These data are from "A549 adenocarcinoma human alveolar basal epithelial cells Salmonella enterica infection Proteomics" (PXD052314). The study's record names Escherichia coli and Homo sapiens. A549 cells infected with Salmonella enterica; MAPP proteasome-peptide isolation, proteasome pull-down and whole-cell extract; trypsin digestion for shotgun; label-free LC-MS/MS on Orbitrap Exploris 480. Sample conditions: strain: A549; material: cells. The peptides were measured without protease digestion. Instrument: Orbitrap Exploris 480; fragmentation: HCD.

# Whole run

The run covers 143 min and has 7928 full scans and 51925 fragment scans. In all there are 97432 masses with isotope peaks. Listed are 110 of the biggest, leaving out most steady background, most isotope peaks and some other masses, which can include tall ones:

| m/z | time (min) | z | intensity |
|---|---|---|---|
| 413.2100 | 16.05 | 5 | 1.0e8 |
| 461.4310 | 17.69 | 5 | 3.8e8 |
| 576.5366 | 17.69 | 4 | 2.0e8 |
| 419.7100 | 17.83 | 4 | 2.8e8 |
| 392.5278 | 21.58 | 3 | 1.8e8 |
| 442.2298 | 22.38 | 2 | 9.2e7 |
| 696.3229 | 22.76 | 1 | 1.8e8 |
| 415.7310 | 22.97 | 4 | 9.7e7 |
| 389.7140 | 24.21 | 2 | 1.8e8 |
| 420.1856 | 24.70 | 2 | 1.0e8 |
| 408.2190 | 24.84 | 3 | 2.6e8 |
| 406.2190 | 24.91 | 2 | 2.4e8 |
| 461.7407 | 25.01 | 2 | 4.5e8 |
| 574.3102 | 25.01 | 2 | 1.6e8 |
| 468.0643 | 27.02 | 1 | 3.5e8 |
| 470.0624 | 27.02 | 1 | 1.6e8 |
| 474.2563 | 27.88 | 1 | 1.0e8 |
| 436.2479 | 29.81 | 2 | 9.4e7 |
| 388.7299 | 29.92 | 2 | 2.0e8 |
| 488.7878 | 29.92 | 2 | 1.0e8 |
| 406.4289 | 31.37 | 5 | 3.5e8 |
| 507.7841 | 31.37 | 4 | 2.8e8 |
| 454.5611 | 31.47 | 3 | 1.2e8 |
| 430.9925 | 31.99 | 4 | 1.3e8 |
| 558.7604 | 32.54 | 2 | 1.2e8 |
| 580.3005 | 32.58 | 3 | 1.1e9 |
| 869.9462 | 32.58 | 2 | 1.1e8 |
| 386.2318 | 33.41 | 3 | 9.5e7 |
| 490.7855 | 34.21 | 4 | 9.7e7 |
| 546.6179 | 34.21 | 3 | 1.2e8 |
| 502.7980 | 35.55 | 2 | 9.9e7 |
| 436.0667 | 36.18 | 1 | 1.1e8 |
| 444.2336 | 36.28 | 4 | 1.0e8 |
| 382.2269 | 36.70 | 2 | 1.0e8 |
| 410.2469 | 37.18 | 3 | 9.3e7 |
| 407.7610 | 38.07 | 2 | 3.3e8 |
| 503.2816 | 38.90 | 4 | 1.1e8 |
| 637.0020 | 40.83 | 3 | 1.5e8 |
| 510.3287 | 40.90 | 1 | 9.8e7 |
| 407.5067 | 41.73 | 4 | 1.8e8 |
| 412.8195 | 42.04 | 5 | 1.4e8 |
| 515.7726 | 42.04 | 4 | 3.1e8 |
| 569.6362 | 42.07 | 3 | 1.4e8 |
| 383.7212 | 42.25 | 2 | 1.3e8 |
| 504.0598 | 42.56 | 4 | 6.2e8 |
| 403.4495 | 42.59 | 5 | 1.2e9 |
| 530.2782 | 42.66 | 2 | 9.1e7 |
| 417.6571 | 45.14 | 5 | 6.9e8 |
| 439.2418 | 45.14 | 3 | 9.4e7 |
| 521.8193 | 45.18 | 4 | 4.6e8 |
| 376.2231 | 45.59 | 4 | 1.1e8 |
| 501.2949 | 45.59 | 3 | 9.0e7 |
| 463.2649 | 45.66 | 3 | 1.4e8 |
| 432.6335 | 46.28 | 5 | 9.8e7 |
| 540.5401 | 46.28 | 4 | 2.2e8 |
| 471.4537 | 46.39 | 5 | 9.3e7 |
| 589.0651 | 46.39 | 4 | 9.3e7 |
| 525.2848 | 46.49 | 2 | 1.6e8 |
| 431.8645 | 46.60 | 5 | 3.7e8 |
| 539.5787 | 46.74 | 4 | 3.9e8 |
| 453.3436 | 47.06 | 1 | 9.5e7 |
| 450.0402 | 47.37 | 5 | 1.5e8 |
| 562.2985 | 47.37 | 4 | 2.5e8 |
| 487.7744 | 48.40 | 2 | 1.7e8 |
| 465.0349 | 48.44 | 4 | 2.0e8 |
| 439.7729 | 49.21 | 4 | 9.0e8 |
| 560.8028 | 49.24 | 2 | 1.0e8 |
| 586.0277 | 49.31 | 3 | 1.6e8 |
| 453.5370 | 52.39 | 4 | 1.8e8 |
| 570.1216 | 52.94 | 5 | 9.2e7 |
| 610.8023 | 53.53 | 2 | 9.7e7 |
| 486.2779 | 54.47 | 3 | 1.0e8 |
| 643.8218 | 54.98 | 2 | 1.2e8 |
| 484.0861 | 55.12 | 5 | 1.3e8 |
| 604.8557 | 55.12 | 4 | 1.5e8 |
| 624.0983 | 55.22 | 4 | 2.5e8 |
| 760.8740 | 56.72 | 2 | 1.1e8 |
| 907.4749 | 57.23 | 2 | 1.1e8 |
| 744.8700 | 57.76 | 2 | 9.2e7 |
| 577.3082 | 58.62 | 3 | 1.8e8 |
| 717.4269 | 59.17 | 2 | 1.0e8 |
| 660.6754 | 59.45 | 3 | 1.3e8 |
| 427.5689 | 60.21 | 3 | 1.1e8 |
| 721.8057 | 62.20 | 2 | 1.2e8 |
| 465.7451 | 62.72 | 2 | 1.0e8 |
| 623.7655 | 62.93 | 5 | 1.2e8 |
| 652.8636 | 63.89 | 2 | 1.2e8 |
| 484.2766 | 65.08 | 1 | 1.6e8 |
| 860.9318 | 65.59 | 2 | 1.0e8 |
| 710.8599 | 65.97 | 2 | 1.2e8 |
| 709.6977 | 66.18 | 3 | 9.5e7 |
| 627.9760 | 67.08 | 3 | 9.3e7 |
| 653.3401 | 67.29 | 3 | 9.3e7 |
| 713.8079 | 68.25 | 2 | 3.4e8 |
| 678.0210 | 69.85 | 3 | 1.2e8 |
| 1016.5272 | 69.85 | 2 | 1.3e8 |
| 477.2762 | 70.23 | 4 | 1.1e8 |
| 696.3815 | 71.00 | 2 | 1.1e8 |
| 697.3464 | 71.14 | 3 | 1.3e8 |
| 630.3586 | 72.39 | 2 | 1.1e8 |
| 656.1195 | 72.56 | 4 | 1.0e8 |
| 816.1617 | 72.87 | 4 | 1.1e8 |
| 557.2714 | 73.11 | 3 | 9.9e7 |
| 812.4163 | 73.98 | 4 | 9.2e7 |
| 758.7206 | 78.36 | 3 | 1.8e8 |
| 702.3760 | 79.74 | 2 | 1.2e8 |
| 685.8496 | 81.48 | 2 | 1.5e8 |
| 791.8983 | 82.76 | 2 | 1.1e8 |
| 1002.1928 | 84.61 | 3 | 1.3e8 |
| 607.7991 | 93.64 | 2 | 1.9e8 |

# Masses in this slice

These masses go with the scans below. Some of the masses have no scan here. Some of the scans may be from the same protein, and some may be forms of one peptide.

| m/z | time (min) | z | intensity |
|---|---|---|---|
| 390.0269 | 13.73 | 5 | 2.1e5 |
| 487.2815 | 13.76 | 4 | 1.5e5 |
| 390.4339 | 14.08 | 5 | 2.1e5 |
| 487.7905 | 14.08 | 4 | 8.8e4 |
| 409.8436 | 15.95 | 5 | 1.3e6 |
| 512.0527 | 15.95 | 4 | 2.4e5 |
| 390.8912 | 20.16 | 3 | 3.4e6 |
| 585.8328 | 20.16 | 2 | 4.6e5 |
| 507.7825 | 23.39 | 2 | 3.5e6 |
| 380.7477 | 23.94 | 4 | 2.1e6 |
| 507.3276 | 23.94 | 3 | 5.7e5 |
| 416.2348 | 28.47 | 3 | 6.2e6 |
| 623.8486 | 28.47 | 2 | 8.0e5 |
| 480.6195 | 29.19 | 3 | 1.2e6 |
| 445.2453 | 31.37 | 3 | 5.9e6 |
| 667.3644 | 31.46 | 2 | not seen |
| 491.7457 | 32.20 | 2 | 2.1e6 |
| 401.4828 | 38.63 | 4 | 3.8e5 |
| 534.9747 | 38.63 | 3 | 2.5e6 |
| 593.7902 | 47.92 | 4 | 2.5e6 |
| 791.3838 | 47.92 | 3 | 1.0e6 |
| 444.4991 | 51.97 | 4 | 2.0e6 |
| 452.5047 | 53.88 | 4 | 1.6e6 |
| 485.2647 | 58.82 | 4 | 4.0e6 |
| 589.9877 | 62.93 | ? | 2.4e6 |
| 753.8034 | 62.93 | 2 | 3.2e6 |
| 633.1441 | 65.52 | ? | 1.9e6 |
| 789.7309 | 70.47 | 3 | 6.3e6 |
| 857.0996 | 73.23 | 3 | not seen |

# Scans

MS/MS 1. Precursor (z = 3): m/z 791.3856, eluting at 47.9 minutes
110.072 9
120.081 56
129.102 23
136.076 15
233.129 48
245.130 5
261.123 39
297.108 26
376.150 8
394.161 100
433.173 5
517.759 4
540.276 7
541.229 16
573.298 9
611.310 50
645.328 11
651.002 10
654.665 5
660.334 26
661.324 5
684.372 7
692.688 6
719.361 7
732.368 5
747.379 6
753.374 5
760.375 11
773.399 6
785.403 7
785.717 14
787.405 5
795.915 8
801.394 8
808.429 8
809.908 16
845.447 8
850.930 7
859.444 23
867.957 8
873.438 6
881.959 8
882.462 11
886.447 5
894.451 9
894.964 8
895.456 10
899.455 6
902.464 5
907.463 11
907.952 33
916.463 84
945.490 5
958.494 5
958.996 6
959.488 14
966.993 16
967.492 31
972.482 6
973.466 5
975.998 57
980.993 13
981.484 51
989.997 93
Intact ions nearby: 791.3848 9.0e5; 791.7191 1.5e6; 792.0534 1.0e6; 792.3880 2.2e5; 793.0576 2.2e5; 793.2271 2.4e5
Peptide: TDSFRRRDTAQQGVVNFPYD
Assignment confidence: very likely, 90%
From: Sorcin (SRI, P30626)
Annotated peaks:
* 120.081 = Imm-F
* 136.076 = Imm-Y
* 233.129 = int(PY-CO)
* 245.130 = int(FP)
* 261.123 = int(PY)
* 297.108 = y2
* 376.150 = y3-H2O
* 394.161 = y3
* 433.173 = b4-H2O
* 517.759 = b8²⁺
* 541.229 = y4
* 719.361 = y18³⁺
* 760.375 = b13²⁺
* 785.717 = prec-NH3³⁺
* 801.394 = b14-NH3²⁺
* 809.908 = b14²⁺
* 850.930 = b15-NH3²⁺
* 859.444 = b15²⁺
* 902.464 = b7-NH3
* 907.463 = b16-H2O²⁺
* 907.952 = b16-NH3²⁺
* 916.463 = b16²⁺
* 980.993 = b17-H2O²⁺
* 981.484 = b17-NH3²⁺
* 989.997 = b17²⁺

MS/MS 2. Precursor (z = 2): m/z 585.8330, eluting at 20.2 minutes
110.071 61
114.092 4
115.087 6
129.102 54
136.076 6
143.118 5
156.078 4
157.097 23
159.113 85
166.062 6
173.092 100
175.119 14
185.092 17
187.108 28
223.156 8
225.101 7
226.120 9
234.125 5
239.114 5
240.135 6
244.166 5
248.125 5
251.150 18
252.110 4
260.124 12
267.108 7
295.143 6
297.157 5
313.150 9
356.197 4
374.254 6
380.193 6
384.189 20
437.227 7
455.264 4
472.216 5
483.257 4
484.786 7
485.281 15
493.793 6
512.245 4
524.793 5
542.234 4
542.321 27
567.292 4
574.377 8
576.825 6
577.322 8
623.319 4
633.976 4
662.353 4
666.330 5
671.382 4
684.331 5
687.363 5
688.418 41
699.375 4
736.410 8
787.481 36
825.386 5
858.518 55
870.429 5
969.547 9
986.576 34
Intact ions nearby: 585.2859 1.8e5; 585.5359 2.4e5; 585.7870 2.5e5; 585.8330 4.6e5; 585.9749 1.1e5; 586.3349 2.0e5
Peptide: SPQAVNSIAKR
Assignment confidence: near certain, 99%
From: Sorcin (SRI, P30626)
Annotated peaks:
* 157.097 = a2
* 175.119 = y1
* 185.092 = b2
* 226.120 = int(PQ)
* 295.143 = b3-H2O
* 297.157 = int(PQA)
* 313.150 = b3
* 356.197 = a4
* 374.254 = y3
* 384.189 = b4
* 455.264 = a5
* 483.257 = b5
* 484.786 = y9-H2O²⁺
* 485.281 = y9-NH3²⁺
* 493.793 = y9²⁺
* 542.321 = y10²⁺
* 576.825 = prec-H2O²⁺
* 577.322 = prec-NH3²⁺
* 666.330 = b7-H2O
* 671.382 = y6-NH3
* 684.331 = b7
* 688.418 = y6
* 787.481 = y7
* 858.518 = y8
* 969.547 = y9-NH3
* 986.576 = y9

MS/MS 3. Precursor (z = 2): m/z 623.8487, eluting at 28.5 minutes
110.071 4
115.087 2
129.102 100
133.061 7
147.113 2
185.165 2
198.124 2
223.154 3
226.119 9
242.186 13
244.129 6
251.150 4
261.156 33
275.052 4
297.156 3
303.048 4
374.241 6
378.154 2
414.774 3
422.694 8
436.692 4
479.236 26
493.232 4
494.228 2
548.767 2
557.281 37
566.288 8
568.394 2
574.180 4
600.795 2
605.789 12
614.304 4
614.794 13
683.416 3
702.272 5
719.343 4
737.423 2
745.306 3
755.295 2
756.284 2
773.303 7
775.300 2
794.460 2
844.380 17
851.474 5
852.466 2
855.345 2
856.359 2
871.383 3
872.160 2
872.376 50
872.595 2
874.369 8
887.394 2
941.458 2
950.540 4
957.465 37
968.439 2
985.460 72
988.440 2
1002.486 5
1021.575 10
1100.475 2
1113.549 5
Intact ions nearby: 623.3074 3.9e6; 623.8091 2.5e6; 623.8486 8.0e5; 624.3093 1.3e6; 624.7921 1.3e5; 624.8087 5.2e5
Peptide: PQAVNSIAKRY
Assignment confidence: very likely, 90%
From: Sorcin (SRI, P30626)
Annotated peaks:
* 198.124 = a2
* 226.119 = b2
* 297.156 = b3
* 737.423 = y6
* 851.474 = y7
* 950.540 = y8
* 1021.575 = y9

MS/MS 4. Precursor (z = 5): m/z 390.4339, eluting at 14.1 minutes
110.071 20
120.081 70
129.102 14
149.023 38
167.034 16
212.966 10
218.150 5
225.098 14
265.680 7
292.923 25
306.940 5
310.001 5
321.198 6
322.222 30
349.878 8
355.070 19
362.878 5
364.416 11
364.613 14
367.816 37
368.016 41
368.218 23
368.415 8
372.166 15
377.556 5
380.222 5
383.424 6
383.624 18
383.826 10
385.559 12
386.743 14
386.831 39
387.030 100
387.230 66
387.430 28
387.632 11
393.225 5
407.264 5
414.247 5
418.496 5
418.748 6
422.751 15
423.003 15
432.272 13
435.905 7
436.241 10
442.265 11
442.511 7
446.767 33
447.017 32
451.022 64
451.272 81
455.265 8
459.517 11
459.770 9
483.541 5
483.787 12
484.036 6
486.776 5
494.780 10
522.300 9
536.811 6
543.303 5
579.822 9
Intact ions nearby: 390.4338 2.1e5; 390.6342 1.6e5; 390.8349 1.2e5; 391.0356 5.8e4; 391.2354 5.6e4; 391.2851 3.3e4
Peptide: FFRKRKPSEEARKRL
Assignment confidence: very likely, 85%
From: E3 ubiquitin-protein ligase LRSAM1 (LRSAM1, Q6UWE0)
Annotated peaks:
* 120.081 = Imm-F
* 322.222 = y5²⁺
* 349.878 = b8³⁺
* 368.218 = b5²⁺
* 386.743 = y6²⁺
* 386.831 = prec-H2O⁵⁺
* 387.030 = prec-NH3⁵⁺
* 387.230 = prec-NH3⁵⁺ isotope
* 387.430 = prec-NH3⁵⁺ 2nd isotope
* 387.632 = prec-NH3⁵⁺ 3rd isotope
* 432.272 = b6²⁺
* 435.905 = b10³⁺
* 436.241 = b10³⁺ isotope
* 442.265 = y7-H2O²⁺
* 494.780 = y8²⁺
* 543.303 = y9²⁺
* 579.822 = b9-H2O²⁺

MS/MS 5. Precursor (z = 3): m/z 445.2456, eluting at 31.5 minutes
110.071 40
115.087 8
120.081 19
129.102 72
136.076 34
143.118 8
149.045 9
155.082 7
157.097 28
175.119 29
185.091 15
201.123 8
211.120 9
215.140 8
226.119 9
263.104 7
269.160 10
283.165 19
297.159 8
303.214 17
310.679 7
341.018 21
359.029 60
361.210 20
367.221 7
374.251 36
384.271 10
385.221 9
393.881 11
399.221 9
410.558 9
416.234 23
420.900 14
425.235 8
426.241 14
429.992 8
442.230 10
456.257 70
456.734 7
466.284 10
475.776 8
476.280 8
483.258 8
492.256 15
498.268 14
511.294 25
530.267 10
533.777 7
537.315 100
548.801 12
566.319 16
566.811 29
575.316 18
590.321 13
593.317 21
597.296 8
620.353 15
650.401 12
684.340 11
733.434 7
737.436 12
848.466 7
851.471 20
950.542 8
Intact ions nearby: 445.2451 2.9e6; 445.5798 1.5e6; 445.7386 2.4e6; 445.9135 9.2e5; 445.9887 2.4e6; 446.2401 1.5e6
Relative to scan 3, this peptide measures about 87.03 Da heavier. The peaks in common include scan 3's y6, y7 and y8.
Peptide: SPQAVNSIAKRY
Assignment confidence: near certain, 99%
From: Sorcin (SRI, P30626)
Annotated peaks:
* 136.076 = Imm-Y
* 157.097 = a2
* 185.091 = b2
* 269.160 = y4²⁺
* 297.159 = int(PQA)
* 416.234 = y11³⁺
* 426.241 = y7²⁺
* 466.284 = y3
* 475.776 = y8²⁺
* 476.280 = y8²⁺ isotope
* 483.258 = b5
* 511.294 = y9²⁺
* 537.315 = y4
* 566.319 = y10-H2O²⁺
* 566.811 = y10-NH3²⁺
* 575.316 = y10²⁺
* 597.296 = b6
* 650.401 = y5
* 684.340 = b7
* 737.436 = y6
* 851.471 = y7
* 950.542 = y8

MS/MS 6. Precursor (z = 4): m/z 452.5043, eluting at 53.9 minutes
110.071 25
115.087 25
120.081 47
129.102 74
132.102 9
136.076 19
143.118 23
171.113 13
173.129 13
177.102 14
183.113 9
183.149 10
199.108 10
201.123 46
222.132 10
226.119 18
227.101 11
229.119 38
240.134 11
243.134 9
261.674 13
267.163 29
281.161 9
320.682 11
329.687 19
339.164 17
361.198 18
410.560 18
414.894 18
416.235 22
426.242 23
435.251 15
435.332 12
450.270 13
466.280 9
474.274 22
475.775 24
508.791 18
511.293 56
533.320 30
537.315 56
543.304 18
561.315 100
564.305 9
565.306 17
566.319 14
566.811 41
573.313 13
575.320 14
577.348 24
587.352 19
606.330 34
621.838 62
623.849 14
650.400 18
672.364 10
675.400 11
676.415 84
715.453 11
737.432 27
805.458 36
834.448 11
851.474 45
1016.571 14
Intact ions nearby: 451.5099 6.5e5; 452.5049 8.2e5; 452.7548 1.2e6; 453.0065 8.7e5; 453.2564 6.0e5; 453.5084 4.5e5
Relative to scan 5, the neutral mass is about 473.27 Da heavier. Recurring here: scan 5's y5, y6, y7, y7²⁺, y8²⁺, y9²⁺, y10²⁺ and y11³⁺.
Peptide: GFRLSPQAVNSIAKRY
Assignment confidence: near certain, 99%
From: Sorcin (SRI, P30626)
Annotated peaks:
* 120.081 = Imm-F
* 136.076 = Imm-Y
* 143.118 = int(AV-CO)
* 171.113 = int(AV)
* 173.129 = int(LS-CO)
* 177.102 = a2
* 183.113 = int(LS-H2O)
* 201.123 = int(LS)
* 226.119 = int(PQ)
* 281.161 = b5²⁺
* 320.682 = b6-H2O²⁺
* 329.687 = b6²⁺
* 361.198 = b3
* 416.235 = y11³⁺
* 426.242 = y7²⁺
* 466.280 = y3
* 475.775 = y8²⁺
* 511.293 = y9²⁺
* 533.320 = a5
* 537.315 = y4
* 543.304 = b5-H2O
* 561.315 = b5
* 566.319 = y10-H2O²⁺
* 566.811 = y10-NH3²⁺
* 575.320 = y10²⁺
* 623.849 = y11²⁺
* 650.400 = y5
* 737.432 = y6
* 834.448 = y7-NH3
* 851.474 = y7

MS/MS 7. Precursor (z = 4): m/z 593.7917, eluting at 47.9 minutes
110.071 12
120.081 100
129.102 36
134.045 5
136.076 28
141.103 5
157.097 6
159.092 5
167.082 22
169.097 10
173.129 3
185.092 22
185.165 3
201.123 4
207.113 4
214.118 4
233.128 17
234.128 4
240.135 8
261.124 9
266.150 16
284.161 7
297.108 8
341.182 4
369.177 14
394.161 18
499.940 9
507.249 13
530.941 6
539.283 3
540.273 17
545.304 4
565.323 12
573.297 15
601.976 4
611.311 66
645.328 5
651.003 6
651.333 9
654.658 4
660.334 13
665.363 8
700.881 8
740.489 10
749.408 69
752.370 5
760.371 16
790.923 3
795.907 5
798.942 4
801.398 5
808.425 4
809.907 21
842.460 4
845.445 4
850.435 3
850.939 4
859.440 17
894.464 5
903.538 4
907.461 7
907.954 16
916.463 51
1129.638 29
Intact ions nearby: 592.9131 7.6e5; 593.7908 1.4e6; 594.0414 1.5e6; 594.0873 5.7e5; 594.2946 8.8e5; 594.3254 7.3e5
Same neutral mass as scan 1, at another charge and at about the same time. Recurring here: scan 1's b13²⁺, b14²⁺, b15²⁺, b16²⁺, y2 and y3.
Peptide: TDSFRRRDTAQQGVVNFPYD
Assignment confidence: very likely, 90%
From: Sorcin (SRI, P30626)
Annotated peaks:
* 120.081 = Imm-F
* 129.102 = int(GV-CO)
* 134.045 = y1
* 136.076 = Imm-Y
* 157.097 = int(GV)
* 214.118 = int(VN)
* 233.128 = int(PY-CO)
* 261.124 = int(PY)
* 297.108 = y2
* 394.161 = y3
* 507.249 = b13³⁺
* 540.273 = b14³⁺
* 573.297 = b15³⁺
* 611.311 = b16³⁺
* 660.334 = b17³⁺
* 760.371 = b13²⁺
* 801.398 = b14-NH3²⁺
* 809.907 = b14²⁺
* 850.435 = b15-H2O²⁺
* 850.939 = b15-H2O²⁺ isotope
* 859.440 = b15²⁺
* 907.461 = b16-H2O²⁺
* 907.954 = b16-NH3²⁺
* 916.463 = b16²⁺

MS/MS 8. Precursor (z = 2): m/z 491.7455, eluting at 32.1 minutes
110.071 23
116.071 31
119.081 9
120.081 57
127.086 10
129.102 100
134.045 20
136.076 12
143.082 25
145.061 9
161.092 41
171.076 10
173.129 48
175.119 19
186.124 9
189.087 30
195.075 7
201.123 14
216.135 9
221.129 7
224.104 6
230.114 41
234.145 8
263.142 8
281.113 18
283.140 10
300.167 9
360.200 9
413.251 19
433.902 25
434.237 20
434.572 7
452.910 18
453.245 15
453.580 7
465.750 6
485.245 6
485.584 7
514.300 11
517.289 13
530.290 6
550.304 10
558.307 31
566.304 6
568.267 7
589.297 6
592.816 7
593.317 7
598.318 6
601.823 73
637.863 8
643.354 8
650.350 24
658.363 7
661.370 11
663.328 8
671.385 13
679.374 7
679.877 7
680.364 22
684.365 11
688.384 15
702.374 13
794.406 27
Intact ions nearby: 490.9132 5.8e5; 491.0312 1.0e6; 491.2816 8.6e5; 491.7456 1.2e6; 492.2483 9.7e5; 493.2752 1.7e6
Peptide: STNGKITFD
Assignment confidence: near certain, 99%
From: Sorcin (SRI, P30626)
Annotated peaks:
* 120.081 = Imm-F
* 134.045 = y1
* 161.092 = a2
* 171.076 = b2-H2O
* 189.087 = b2
* 281.113 = y2
* 300.167 = int(NGK)
* 413.251 = int(NGKI)
* 680.364 = y6
* 684.365 = b7-H2O
* 702.374 = b7
* 794.406 = y7

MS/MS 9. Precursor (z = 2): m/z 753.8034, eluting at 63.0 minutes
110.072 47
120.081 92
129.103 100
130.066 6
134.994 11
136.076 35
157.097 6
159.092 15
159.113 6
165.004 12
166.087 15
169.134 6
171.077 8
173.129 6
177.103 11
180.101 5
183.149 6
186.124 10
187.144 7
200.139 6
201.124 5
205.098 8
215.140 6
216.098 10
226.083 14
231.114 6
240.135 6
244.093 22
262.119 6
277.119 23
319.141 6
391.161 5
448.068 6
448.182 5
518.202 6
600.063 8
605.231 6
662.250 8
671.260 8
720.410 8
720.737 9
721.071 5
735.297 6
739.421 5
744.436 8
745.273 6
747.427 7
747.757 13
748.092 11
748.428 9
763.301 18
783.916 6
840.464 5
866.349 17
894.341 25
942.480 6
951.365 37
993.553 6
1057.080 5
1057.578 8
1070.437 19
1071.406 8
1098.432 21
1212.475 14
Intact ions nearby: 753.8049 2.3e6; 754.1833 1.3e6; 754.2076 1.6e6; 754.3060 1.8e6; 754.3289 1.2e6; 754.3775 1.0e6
Peptide: DRDMSGTMGFNEF
Assignment confidence: near certain, 99%
From: Sorcin (SRI, P30626)
Annotated peaks:
* 120.081 = Imm-F
* 166.087 = y1
* 277.119 = y2-H2O
* 319.141 = int(GFN)
* 391.161 = y3-H2O
* 448.182 = int(GFNE)
* 518.202 = b4
* 605.231 = b5
* 662.250 = b6
* 671.260 = b12²⁺
* 763.301 = b7
* 866.349 = a8
* 894.341 = b8
* 951.365 = b9
* 1070.437 = a10
* 1098.432 = b10
* 1212.475 = b11

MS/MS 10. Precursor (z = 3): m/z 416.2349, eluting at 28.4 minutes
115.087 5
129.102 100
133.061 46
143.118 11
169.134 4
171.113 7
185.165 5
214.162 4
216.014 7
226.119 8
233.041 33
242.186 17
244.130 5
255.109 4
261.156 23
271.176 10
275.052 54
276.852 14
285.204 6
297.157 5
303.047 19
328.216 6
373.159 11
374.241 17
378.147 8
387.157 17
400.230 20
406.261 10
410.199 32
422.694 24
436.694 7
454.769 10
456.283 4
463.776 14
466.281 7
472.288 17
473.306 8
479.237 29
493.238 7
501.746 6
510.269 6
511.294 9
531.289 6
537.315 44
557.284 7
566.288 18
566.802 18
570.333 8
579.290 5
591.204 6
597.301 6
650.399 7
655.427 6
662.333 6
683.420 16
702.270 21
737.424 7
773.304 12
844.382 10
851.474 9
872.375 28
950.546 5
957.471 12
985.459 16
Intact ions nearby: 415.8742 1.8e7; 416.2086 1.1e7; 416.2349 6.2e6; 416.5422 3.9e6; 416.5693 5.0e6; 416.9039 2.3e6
The same neutral mass as scan 3, at another charge and at about the same time. The peaks in common include that scan's b2, b3, y6, y7 and y8.
Peptide: PQAVNSIAKRY
Assignment confidence: near certain, 99%
From: Sorcin (SRI, P30626)
Annotated peaks:
* 226.119 = b2
* 297.157 = b3
* 466.281 = y3
* 493.238 = b5-NH3
* 510.269 = b5
* 511.294 = y9²⁺
* 537.315 = y4
* 579.290 = b6-H2O
* 597.301 = b6
* 650.399 = y5
* 737.424 = y6
* 851.474 = y7
* 950.546 = y8

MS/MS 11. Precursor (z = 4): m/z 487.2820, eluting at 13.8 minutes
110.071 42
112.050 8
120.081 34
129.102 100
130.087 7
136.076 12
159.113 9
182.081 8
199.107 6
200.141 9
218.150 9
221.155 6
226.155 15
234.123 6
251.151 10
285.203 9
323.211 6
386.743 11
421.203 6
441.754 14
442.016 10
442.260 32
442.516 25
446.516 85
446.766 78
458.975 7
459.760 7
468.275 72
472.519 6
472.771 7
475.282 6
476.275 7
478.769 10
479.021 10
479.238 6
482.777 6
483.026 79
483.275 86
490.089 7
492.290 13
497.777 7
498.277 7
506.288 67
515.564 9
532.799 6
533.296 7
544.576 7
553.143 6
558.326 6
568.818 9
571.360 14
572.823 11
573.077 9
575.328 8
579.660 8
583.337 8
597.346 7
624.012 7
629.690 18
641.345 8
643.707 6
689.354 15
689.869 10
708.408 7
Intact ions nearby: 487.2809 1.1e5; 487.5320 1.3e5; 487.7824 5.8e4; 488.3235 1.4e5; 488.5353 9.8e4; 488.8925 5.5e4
Peptide: RKRKPSEEARKRLEY
Assignment confidence: very likely, 95%
From: E3 ubiquitin-protein ligase LRSAM1 (LRSAM1, Q6UWE0)
Annotated peaks:
* 136.076 = Imm-Y
* 182.081 = y1
* 221.155 = b3²⁺
* 285.203 = b2
* 459.760 = y7-NH3²⁺
* 468.275 = y7²⁺
* 482.777 = prec-H2O⁴⁺
* 483.026 = prec-NH3⁴⁺
* 483.275 = prec-NH3⁴⁺ isotope
* 497.777 = b8-NH3²⁺
* 498.277 = b8-NH3²⁺ isotope
* 506.288 = b8²⁺
* 532.799 = y8²⁺
* 533.296 = b9-NH3²⁺
* 597.346 = y14³⁺
* 689.354 = y11²⁺
* 708.408 = y5

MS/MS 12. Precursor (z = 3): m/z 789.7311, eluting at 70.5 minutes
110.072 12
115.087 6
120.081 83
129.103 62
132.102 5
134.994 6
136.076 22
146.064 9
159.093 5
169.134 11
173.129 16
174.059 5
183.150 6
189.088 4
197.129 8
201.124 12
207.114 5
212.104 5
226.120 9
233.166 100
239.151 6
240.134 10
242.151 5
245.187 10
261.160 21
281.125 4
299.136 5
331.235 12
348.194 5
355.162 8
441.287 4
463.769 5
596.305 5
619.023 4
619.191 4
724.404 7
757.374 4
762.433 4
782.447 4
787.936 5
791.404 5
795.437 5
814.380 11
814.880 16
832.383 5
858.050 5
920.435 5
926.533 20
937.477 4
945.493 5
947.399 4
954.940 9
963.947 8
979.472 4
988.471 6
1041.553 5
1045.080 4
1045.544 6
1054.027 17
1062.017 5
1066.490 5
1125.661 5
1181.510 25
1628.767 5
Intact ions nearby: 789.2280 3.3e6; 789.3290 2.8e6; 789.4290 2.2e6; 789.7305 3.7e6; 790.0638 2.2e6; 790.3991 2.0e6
Peptide: FISFDTDRSGTVDPQELQKAL
Assignment confidence: very likely, 90%
From: Sorcin (SRI, P30626)
Annotated peaks:
* 120.081 = Imm-F
* 132.102 = y1
* 233.166 = a2
* 261.160 = b2
* 331.235 = y3
* 348.194 = b3
* 355.162 = int(PQE)
* 463.769 = y8²⁺
* 596.305 = int(PQELQ)
* 724.404 = int(PQELQK)
* 926.533 = y8
* 1041.553 = y9
* 1054.027 = y19²⁺

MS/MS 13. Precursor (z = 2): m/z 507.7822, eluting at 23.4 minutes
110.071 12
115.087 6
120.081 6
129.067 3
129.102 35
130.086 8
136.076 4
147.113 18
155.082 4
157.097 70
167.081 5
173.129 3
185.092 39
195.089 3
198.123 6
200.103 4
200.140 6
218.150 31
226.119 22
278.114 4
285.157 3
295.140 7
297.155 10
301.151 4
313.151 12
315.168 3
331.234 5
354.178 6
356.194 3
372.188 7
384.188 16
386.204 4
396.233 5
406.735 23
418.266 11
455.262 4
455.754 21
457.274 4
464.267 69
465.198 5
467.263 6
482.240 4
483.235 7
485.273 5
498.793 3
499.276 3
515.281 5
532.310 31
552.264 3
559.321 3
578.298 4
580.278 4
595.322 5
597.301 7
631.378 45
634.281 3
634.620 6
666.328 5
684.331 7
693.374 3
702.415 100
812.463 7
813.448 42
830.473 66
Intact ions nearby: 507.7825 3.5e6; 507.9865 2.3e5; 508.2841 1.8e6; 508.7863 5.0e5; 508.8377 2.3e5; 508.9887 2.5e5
Against scan 2, this peptide measures about 156.10 Da lighter. The peaks in common include scan 2's b2, b3, b4 and b7. Shifted by that mass: that scan's y3 to 218.150 (y2 here), y6 to 532.310 (y5 here), y7 to 631.378 (y6 here), y8 to 702.415 (y7 here), y9 to 830.473 (y8 here).
Peptide: SPQAVNSIAK
Assignment confidence: near certain, 99%
From: Sorcin (SRI, P30626)
Annotated peaks:
* 129.102 = y1-H2O
* 130.086 = y1-NH3
* 147.113 = y1
* 157.097 = a2
* 167.081 = b2-H2O
* 185.092 = b2
* 198.123 = int(PQ-CO)
* 200.103 = int(QA)
* 200.140 = y2-H2O
* 218.150 = y2
* 226.119 = int(PQ)
* 285.157 = a3
* 295.140 = b3-H2O
* 297.155 = int(PQA)
* 301.151 = int(VNS)
* 313.151 = b3
* 315.168 = int(NSI)
* 331.234 = y3
* 356.194 = a4
* 372.188 = int(AVNS)
* 384.188 = b4
* 386.204 = int(NSIA)
* 406.735 = y8-H2O²⁺
* 418.266 = y4
* 455.262 = y9-H2O²⁺
* 455.754 = y9-NH3²⁺
* 464.267 = y9²⁺
* 515.281 = y5-NH3
* 532.310 = y5
* 580.278 = b6-NH3
* 597.301 = b6
* 631.378 = y6
* 666.328 = b7-H2O
* 684.331 = b7
* 702.415 = y7
* 812.463 = y8-H2O
* 813.448 = y8-NH3
* 830.473 = y8

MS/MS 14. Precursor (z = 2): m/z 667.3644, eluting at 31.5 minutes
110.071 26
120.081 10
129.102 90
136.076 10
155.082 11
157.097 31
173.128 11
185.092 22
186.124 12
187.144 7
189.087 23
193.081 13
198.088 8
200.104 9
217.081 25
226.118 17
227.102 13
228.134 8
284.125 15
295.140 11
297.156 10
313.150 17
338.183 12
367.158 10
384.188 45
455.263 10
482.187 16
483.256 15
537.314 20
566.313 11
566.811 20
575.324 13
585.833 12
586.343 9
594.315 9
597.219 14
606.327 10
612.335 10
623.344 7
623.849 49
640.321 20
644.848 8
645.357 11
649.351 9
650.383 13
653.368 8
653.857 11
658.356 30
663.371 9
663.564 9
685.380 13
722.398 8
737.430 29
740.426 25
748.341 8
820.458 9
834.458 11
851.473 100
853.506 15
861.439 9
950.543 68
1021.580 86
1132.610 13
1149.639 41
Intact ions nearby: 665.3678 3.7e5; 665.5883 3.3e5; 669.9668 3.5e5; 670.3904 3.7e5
The same neutral mass as scan 5, in a different charge state and at about the same time. Recurring here: that scan's b2, b5, y4, y6, y7, y8 and y10²⁺.
Peptide: SPQAVNSIAKRY
Assignment confidence: near certain, 99%
From: Sorcin (SRI, P30626)
Annotated peaks:
* 136.076 = Imm-Y
* 157.097 = a2
* 185.092 = b2
* 200.104 = int(QA)
* 226.118 = int(PQ)
* 295.140 = b3-H2O
* 297.156 = int(PQA)
* 313.150 = b3
* 338.183 = y2
* 367.158 = b4-NH3
* 384.188 = b4
* 455.263 = a5
* 483.256 = b5
* 537.314 = y4
* 566.313 = y10-H2O²⁺
* 566.811 = y10-NH3²⁺
* 575.324 = y10²⁺
* 623.849 = y11²⁺
* 658.356 = prec-H2O²⁺
* 737.430 = y6
* 851.473 = y7
* 950.543 = y8
* 1021.580 = y9
* 1132.610 = y10-NH3
* 1149.639 = y10

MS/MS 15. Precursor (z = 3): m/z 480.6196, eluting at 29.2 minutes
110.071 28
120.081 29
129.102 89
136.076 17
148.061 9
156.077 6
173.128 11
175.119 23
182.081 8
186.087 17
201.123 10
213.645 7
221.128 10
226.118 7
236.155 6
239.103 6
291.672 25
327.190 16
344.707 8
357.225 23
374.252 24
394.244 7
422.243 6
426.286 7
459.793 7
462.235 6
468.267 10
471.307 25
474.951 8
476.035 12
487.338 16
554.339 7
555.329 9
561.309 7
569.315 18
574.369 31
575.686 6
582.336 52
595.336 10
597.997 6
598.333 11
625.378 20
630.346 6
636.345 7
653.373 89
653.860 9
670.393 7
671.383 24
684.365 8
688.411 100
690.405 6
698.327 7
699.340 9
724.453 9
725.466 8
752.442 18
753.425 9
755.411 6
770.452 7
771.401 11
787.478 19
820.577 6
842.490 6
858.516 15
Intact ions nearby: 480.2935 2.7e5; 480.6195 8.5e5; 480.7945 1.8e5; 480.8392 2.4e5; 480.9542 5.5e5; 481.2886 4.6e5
Against scan 2, the neutral mass is about 269.19 Da heavier. Recurring here: that scan's y1, y3, y6, y7 and y8. Moved by the same mass: that scan's b3 to 582.336 (b5 here), b4 to 653.373 (b6 here), b5 to 752.442 (b7 here).
Peptide: RLSPQAVNSIAKR
Assignment confidence: near certain, 99%
From: Sorcin (SRI, P30626)
Annotated peaks:
* 173.128 = int(LS-CO)
* 175.119 = y1
* 201.123 = int(LS)
* 226.118 = int(PQ)
* 291.672 = b5²⁺
* 327.190 = b6²⁺
* 344.707 = y6²⁺
* 357.225 = b3
* 374.252 = y3
* 394.244 = y7²⁺
* 487.338 = y4
* 554.339 = a5
* 574.369 = y5
* 582.336 = b5
* 625.378 = a6
* 636.345 = b6-NH3
* 653.373 = b6
* 671.383 = y6-NH3
* 688.411 = y6
* 752.442 = b7
* 770.452 = y7-NH3
* 787.478 = y7
* 858.516 = y8

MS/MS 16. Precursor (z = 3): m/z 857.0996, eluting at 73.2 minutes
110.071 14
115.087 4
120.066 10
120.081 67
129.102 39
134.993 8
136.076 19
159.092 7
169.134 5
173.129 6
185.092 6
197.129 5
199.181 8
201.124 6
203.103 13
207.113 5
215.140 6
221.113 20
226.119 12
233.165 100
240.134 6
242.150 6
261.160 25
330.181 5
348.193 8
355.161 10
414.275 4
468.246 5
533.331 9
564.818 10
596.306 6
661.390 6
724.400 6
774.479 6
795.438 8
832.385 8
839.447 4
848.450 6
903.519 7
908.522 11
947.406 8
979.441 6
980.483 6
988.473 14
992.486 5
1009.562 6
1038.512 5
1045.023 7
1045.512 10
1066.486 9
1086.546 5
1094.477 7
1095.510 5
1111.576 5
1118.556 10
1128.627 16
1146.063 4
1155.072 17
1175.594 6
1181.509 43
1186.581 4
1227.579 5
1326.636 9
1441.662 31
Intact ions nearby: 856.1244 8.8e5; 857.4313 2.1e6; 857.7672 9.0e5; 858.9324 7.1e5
Against scan 12, the neutral mass is about 202.11 Da heavier. Recurring here: that scan's b2 and b3. Moved by the same mass, divided by the ion's charge: that scan's y3 to 533.331 (y5 here), y8 to 1128.627 (y10 here), y8²⁺ to 564.818 (y10²⁺ here), y19²⁺ to 1155.072 (y21²⁺ here).
Peptide: FISFDTDRSGTVDPQELQKALTT
Assignment confidence: near certain, 99%
From: Sorcin (SRI, P30626)
Annotated peaks:
* 120.066 = y1
* 120.081 = Imm-F
* 173.129 = int(IS-CO)
* 197.129 = int(LT-H2O)
* 201.124 = int(IS)
* 203.103 = y2-H2O
* 215.140 = int(LT)
* 221.113 = y2
* 226.119 = int(PQ)
* 233.165 = a2
* 242.150 = int(LQ)
* 261.160 = b2
* 330.181 = b3-H2O
* 348.193 = b3
* 355.161 = int(PQE)
* 414.275 = int(KALT)
* 468.246 = int(PQEL)
* 533.331 = y5
* 564.818 = y10²⁺
* 596.306 = int(PQELQ)
* 661.390 = y6
* 724.400 = int(PQELQK)
* 774.479 = y7
* 903.519 = y8
* 1118.556 = b20²⁺
* 1128.627 = y10
* 1146.063 = y21-H2O²⁺
* 1155.072 = y21²⁺
* 1326.636 = b12
* 1441.662 = b13

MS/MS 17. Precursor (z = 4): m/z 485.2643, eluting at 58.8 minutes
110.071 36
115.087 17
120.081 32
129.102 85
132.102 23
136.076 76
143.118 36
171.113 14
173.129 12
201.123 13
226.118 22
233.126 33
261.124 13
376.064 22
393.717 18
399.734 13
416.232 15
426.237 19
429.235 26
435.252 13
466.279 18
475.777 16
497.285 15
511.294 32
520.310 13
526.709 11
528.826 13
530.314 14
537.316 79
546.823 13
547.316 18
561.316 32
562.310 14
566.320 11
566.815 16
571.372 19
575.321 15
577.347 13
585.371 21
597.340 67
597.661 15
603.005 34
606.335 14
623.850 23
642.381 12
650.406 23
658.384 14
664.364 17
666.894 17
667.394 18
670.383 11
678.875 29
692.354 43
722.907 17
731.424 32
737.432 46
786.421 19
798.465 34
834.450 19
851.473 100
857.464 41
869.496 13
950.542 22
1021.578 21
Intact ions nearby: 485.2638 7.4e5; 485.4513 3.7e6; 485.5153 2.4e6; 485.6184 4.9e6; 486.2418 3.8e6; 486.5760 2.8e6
Against scan 6, this peptide measures about 131.04 Da heavier. Recurring here: scan 6's y6, y7, y7²⁺, y8²⁺, y9²⁺, y10²⁺, y11²⁺ and y11³⁺. Shifted by that mass: that scan's b5 to 692.354 (b6 here).
Peptide: MGFRLSPQAVNSIAKRY
Assignment confidence: near certain, 99%
From: Sorcin (SRI, P30626)
Annotated peaks:
* 120.081 = Imm-F
* 136.076 = Imm-Y
* 143.118 = int(AV-CO)
* 171.113 = int(AV)
* 173.129 = int(LS-CO)
* 201.123 = int(LS)
* 226.118 = int(PQ)
* 416.232 = y11³⁺
* 426.237 = y7²⁺
* 466.279 = y3
* 475.777 = y8²⁺
* 511.294 = y9²⁺
* 537.316 = y4
* 566.320 = y10-H2O²⁺
* 566.815 = y10-NH3²⁺
* 575.321 = y10²⁺
* 603.005 = y16³⁺
* 623.850 = y11²⁺
* 650.406 = y5
* 664.364 = a6
* 692.354 = b6
* 737.432 = y6
* 834.450 = y7-NH3
* 851.473 = y7
* 950.542 = y8
* 1021.578 = y9

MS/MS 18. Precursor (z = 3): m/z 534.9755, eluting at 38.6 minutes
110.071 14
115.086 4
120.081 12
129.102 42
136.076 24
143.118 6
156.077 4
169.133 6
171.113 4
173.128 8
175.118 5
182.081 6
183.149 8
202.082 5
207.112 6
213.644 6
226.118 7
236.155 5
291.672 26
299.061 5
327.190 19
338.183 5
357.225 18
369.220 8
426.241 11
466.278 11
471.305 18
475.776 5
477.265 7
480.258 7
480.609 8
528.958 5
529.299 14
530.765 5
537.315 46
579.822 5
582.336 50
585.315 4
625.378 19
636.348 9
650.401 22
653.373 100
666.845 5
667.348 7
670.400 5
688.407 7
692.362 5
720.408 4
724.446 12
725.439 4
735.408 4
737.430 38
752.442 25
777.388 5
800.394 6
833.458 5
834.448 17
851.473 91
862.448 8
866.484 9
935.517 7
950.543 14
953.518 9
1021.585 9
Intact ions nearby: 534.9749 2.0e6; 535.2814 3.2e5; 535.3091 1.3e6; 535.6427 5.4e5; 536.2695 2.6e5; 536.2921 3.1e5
Compared with scan 15, the neutral mass is about 163.07 Da heavier. Recurring here: that scan's b3, b5, b5²⁺, b6, b6²⁺ and b7. Shifted by that mass: scan 15's y1 to 338.183 (y2 here), y3 to 537.315 (y4 here), y4 to 650.401 (y5 here), y5 to 737.430 (y6 here), y6 to 851.473 (y7 here).
Peptide: RLSPQAVNSIAKRY
Assignment confidence: near certain, 99%
From: Sorcin (SRI, P30626)
Annotated peaks:
* 136.076 = Imm-Y
* 143.118 = int(AV-CO)
* 171.113 = int(AV)
* 182.081 = y1
* 202.082 = int(NS)
* 226.118 = int(PQ)
* 291.672 = b5²⁺
* 327.190 = b6²⁺
* 338.183 = y2
* 357.225 = b3
* 369.220 = y6²⁺
* 426.241 = y7²⁺
* 466.278 = y3
* 475.776 = y8²⁺
* 477.265 = b9²⁺
* 529.299 = prec-NH3³⁺
* 537.315 = y4
* 582.336 = b5
* 625.378 = a6
* 636.348 = b6-NH3
* 650.401 = y5
* 653.373 = b6
* 720.408 = y6-NH3
* 724.446 = a7
* 737.430 = y6
* 752.442 = b7
* 833.458 = y7-H2O
* 834.448 = y7-NH3
* 851.473 = y7
* 866.484 = b8
* 950.543 = y8
* 953.518 = b9
* 1021.585 = y9

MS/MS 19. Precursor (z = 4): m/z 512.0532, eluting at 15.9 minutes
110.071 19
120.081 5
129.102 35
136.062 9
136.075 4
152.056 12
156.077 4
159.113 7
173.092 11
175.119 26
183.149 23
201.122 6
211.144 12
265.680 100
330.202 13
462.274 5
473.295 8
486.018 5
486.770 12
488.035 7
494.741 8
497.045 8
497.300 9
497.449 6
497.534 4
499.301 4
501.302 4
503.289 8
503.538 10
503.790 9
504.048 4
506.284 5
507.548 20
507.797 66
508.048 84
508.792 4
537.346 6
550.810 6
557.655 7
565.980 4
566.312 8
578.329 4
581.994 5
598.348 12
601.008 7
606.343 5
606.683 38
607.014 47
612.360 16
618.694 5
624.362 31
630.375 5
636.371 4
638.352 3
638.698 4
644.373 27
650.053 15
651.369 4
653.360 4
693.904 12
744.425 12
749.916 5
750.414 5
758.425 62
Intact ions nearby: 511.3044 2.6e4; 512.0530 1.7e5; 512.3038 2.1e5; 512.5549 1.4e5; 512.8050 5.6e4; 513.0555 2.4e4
Peptide: PLFFRKRKPSEEARKR
Assignment confidence: near certain, 99%
From: E3 ubiquitin-protein ligase LRSAM1 (LRSAM1, Q6UWE0)
Annotated peaks:
* 120.081 = Imm-F
* 175.119 = y1
* 183.149 = a2
* 211.144 = b2
* 265.680 = y4²⁺
* 330.202 = y5²⁺
* 462.274 = y11³⁺
* 473.295 = b7²⁺
* 486.770 = y8²⁺
* 507.548 = prec-H2O⁴⁺
* 507.797 = prec-NH3⁴⁺
* 508.048 = prec-NH3⁴⁺ isotope
* 537.346 = b8²⁺
* 550.810 = y9²⁺
* 612.360 = y14³⁺
* 624.362 = b15³⁺
* 650.053 = y15³⁺
* 693.904 = b11²⁺
* 749.916 = b12-NH3²⁺
* 750.414 = b12-NH3²⁺ isotope
* 758.425 = b12²⁺

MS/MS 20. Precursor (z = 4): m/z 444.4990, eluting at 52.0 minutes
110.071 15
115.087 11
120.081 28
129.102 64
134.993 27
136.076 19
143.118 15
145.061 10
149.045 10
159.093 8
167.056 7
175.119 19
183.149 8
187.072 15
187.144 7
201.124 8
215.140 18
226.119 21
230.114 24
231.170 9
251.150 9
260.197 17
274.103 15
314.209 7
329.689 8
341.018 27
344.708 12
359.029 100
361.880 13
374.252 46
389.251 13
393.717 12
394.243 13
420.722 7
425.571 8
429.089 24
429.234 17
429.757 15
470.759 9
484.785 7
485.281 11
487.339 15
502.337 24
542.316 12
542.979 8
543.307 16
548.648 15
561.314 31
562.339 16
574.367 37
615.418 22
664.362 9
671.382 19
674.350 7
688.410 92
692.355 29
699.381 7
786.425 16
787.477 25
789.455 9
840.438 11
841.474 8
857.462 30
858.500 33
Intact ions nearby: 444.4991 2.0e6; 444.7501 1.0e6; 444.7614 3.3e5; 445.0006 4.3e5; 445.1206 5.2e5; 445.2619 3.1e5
Compared with scan 17, this peptide measures about 163.06 Da lighter. Shared peaks include that scan's b6. Moved by the same mass, divided by the ion's charge: that scan's y4 to 374.252 (y3 here), y5 to 487.339 (y4 here), y6 to 574.367 (y5 here), y7 to 688.410 (y6 here), y7²⁺ to 344.708 (y6²⁺ here).
Peptide: MGFRLSPQAVNSIAKR
Assignment confidence: near certain, 99%
From: Sorcin (SRI, P30626)
Annotated peaks:
* 120.081 = Imm-F
* 175.119 = y1
* 344.708 = y6²⁺
* 361.880 = y10³⁺
* 374.252 = y3
* 394.243 = y7²⁺
* 429.757 = y8²⁺
* 484.785 = y9-H2O²⁺
* 485.281 = y9-NH3²⁺
* 487.339 = y4
* 542.316 = y10²⁺
* 548.648 = y15³⁺
* 574.367 = y5
* 664.362 = a6
* 671.382 = y6-NH3
* 674.350 = b6-H2O
* 688.410 = y6
* 692.355 = b6
* 787.477 = y7

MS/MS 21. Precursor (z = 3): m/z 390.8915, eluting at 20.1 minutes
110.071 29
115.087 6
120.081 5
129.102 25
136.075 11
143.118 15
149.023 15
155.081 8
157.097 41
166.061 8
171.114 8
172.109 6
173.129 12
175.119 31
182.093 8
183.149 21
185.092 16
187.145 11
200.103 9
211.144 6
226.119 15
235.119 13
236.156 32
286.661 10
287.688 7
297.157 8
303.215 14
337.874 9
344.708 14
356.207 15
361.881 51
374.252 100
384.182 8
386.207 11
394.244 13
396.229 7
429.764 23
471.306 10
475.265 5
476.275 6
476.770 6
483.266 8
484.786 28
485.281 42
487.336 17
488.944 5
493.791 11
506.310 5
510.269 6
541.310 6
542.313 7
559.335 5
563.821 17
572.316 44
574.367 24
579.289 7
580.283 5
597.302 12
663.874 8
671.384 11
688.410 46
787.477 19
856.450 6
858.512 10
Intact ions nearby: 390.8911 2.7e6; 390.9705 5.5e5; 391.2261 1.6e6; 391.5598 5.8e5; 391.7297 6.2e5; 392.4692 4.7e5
The same neutral mass as scan 2, in a different charge state and at about the same time. Recurring here: scan 2's b2, y1, y3, y6, y7, y8, y9²⁺ and y10²⁺.
Peptide: SPQAVNSIAKR
Assignment confidence: near certain, 99%
From: Sorcin (SRI, P30626)
Annotated peaks:
* 143.118 = int(AV-CO)
* 157.097 = a2
* 171.114 = int(AV)
* 172.109 = int(QA-CO)
* 175.119 = y1
* 185.092 = b2
* 200.103 = int(QA)
* 226.119 = int(PQ)
* 287.688 = y5²⁺
* 297.157 = int(PQA)
* 303.215 = y2
* 344.708 = y6²⁺
* 361.881 = y10³⁺
* 374.252 = y3
* 386.207 = int(NSIA)
* 394.244 = y7²⁺
* 429.764 = y8²⁺
* 484.786 = y9-H2O²⁺
* 485.281 = y9-NH3²⁺
* 487.336 = y4
* 493.791 = y9²⁺
* 510.269 = int(PQAVN)
* 542.313 = y10²⁺
* 574.367 = y5
* 579.289 = b6-H2O
* 597.302 = b6
* 671.384 = y6-NH3
* 688.410 = y6
* 787.477 = y7
* 858.512 = y8

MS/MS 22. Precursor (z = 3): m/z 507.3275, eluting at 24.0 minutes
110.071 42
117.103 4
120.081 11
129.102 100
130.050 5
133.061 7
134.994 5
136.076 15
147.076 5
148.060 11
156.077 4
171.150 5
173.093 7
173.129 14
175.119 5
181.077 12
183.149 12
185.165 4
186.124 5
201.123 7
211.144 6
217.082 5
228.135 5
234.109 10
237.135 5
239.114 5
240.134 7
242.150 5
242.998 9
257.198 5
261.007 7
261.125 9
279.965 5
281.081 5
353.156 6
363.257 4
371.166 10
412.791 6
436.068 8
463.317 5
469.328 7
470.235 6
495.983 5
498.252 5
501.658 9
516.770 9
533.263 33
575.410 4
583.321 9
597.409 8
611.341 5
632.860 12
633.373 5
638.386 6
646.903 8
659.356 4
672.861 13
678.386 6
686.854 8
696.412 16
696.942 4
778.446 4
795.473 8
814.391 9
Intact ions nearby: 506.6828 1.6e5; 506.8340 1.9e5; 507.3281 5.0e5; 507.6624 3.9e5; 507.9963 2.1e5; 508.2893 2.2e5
Peptide: KVLQKKVLIVHTN
Assignment confidence: near certain, 99%
From: E3 ubiquitin-protein ligase LRSAM1 (LRSAM1, Q6UWE0)
Annotated peaks:
* 110.071 = Imm-H
* 133.061 = y1
* 211.144 = b2-NH3
* 217.082 = y2-NH3
* 234.109 = y2
* 353.156 = y3-H2O
* 363.257 = b6²⁺
* 371.166 = y3
* 412.791 = b7²⁺
* 469.328 = b8²⁺
* 470.235 = y4
* 501.658 = prec-NH3³⁺
* 575.410 = b10²⁺
* 583.321 = y5
* 597.409 = b5
* 638.386 = y11-NH3²⁺
* 646.903 = y11²⁺
* 678.386 = y6-H2O
* 696.412 = y6
* 778.446 = y7-NH3
* 795.473 = y7

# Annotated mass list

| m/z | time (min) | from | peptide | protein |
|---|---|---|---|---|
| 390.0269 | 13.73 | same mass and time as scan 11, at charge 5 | RKRKPSEEARKRLEY | LRSAM1 |
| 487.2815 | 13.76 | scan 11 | RKRKPSEEARKRLEY | LRSAM1 |
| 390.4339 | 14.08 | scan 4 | FFRKRKPSEEARKRL | LRSAM1 |
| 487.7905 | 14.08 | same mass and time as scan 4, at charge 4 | FFRKRKPSEEARKRL | LRSAM1 |
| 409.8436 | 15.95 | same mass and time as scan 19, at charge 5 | PLFFRKRKPSEEARKR | LRSAM1 |
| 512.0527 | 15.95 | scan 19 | PLFFRKRKPSEEARKR | LRSAM1 |
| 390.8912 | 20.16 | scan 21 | SPQAVNSIAKR | SRI |
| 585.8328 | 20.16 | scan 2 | SPQAVNSIAKR | SRI |
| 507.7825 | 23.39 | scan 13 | SPQAVNSIAK | SRI |
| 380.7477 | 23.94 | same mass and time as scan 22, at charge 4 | KVLQKKVLIVHTN | LRSAM1 |
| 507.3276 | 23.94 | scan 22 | KVLQKKVLIVHTN | LRSAM1 |
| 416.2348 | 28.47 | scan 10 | PQAVNSIAKRY | SRI |
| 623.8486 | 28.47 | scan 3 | PQAVNSIAKRY | SRI |
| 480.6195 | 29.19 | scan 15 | RLSPQAVNSIAKR | SRI |
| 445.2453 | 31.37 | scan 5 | SPQAVNSIAKRY | SRI |
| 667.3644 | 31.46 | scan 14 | SPQAVNSIAKRY | SRI |
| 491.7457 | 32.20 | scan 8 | STNGKITFD | SRI |
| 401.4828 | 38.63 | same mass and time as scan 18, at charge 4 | RLSPQAVNSIAKRY | SRI |
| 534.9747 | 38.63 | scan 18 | RLSPQAVNSIAKRY | SRI |
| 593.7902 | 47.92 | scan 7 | TDSFRRRDTAQQGVVNFPYD | SRI |
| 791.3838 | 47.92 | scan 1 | TDSFRRRDTAQQGVVNFPYD | SRI |
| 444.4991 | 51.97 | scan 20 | MGFRLSPQAVNSIAKR | SRI |
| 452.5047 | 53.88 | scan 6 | GFRLSPQAVNSIAKRY | SRI |
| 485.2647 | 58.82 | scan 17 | MGFRLSPQAVNSIAKRY | SRI |
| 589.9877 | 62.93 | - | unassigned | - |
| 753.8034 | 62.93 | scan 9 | DRDMSGTMGFNEF | SRI |
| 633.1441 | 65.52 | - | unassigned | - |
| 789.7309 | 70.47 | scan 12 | FISFDTDRSGTVDPQELQKAL | SRI |
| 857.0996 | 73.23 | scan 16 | FISFDTDRSGTVDPQELQKALTT | SRI |

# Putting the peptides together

- Scans 1, 2, 3, 5, 6, 7, 8, 9, 10, 12, 13, 14, 15, 16, 17, 18, 20 and 21: 14 peptides of Sorcin (SRI, P30626). These scans cover residues 83-95, 109-157 and 170-189 of its 198 residues.
- Scans 4, 11, 19 and 22: 4 peptides of E3 ubiquitin-protein ligase LRSAM1 (LRSAM1, Q6UWE0). These scans cover residues 2-20 and 53-65 of its 723 residues.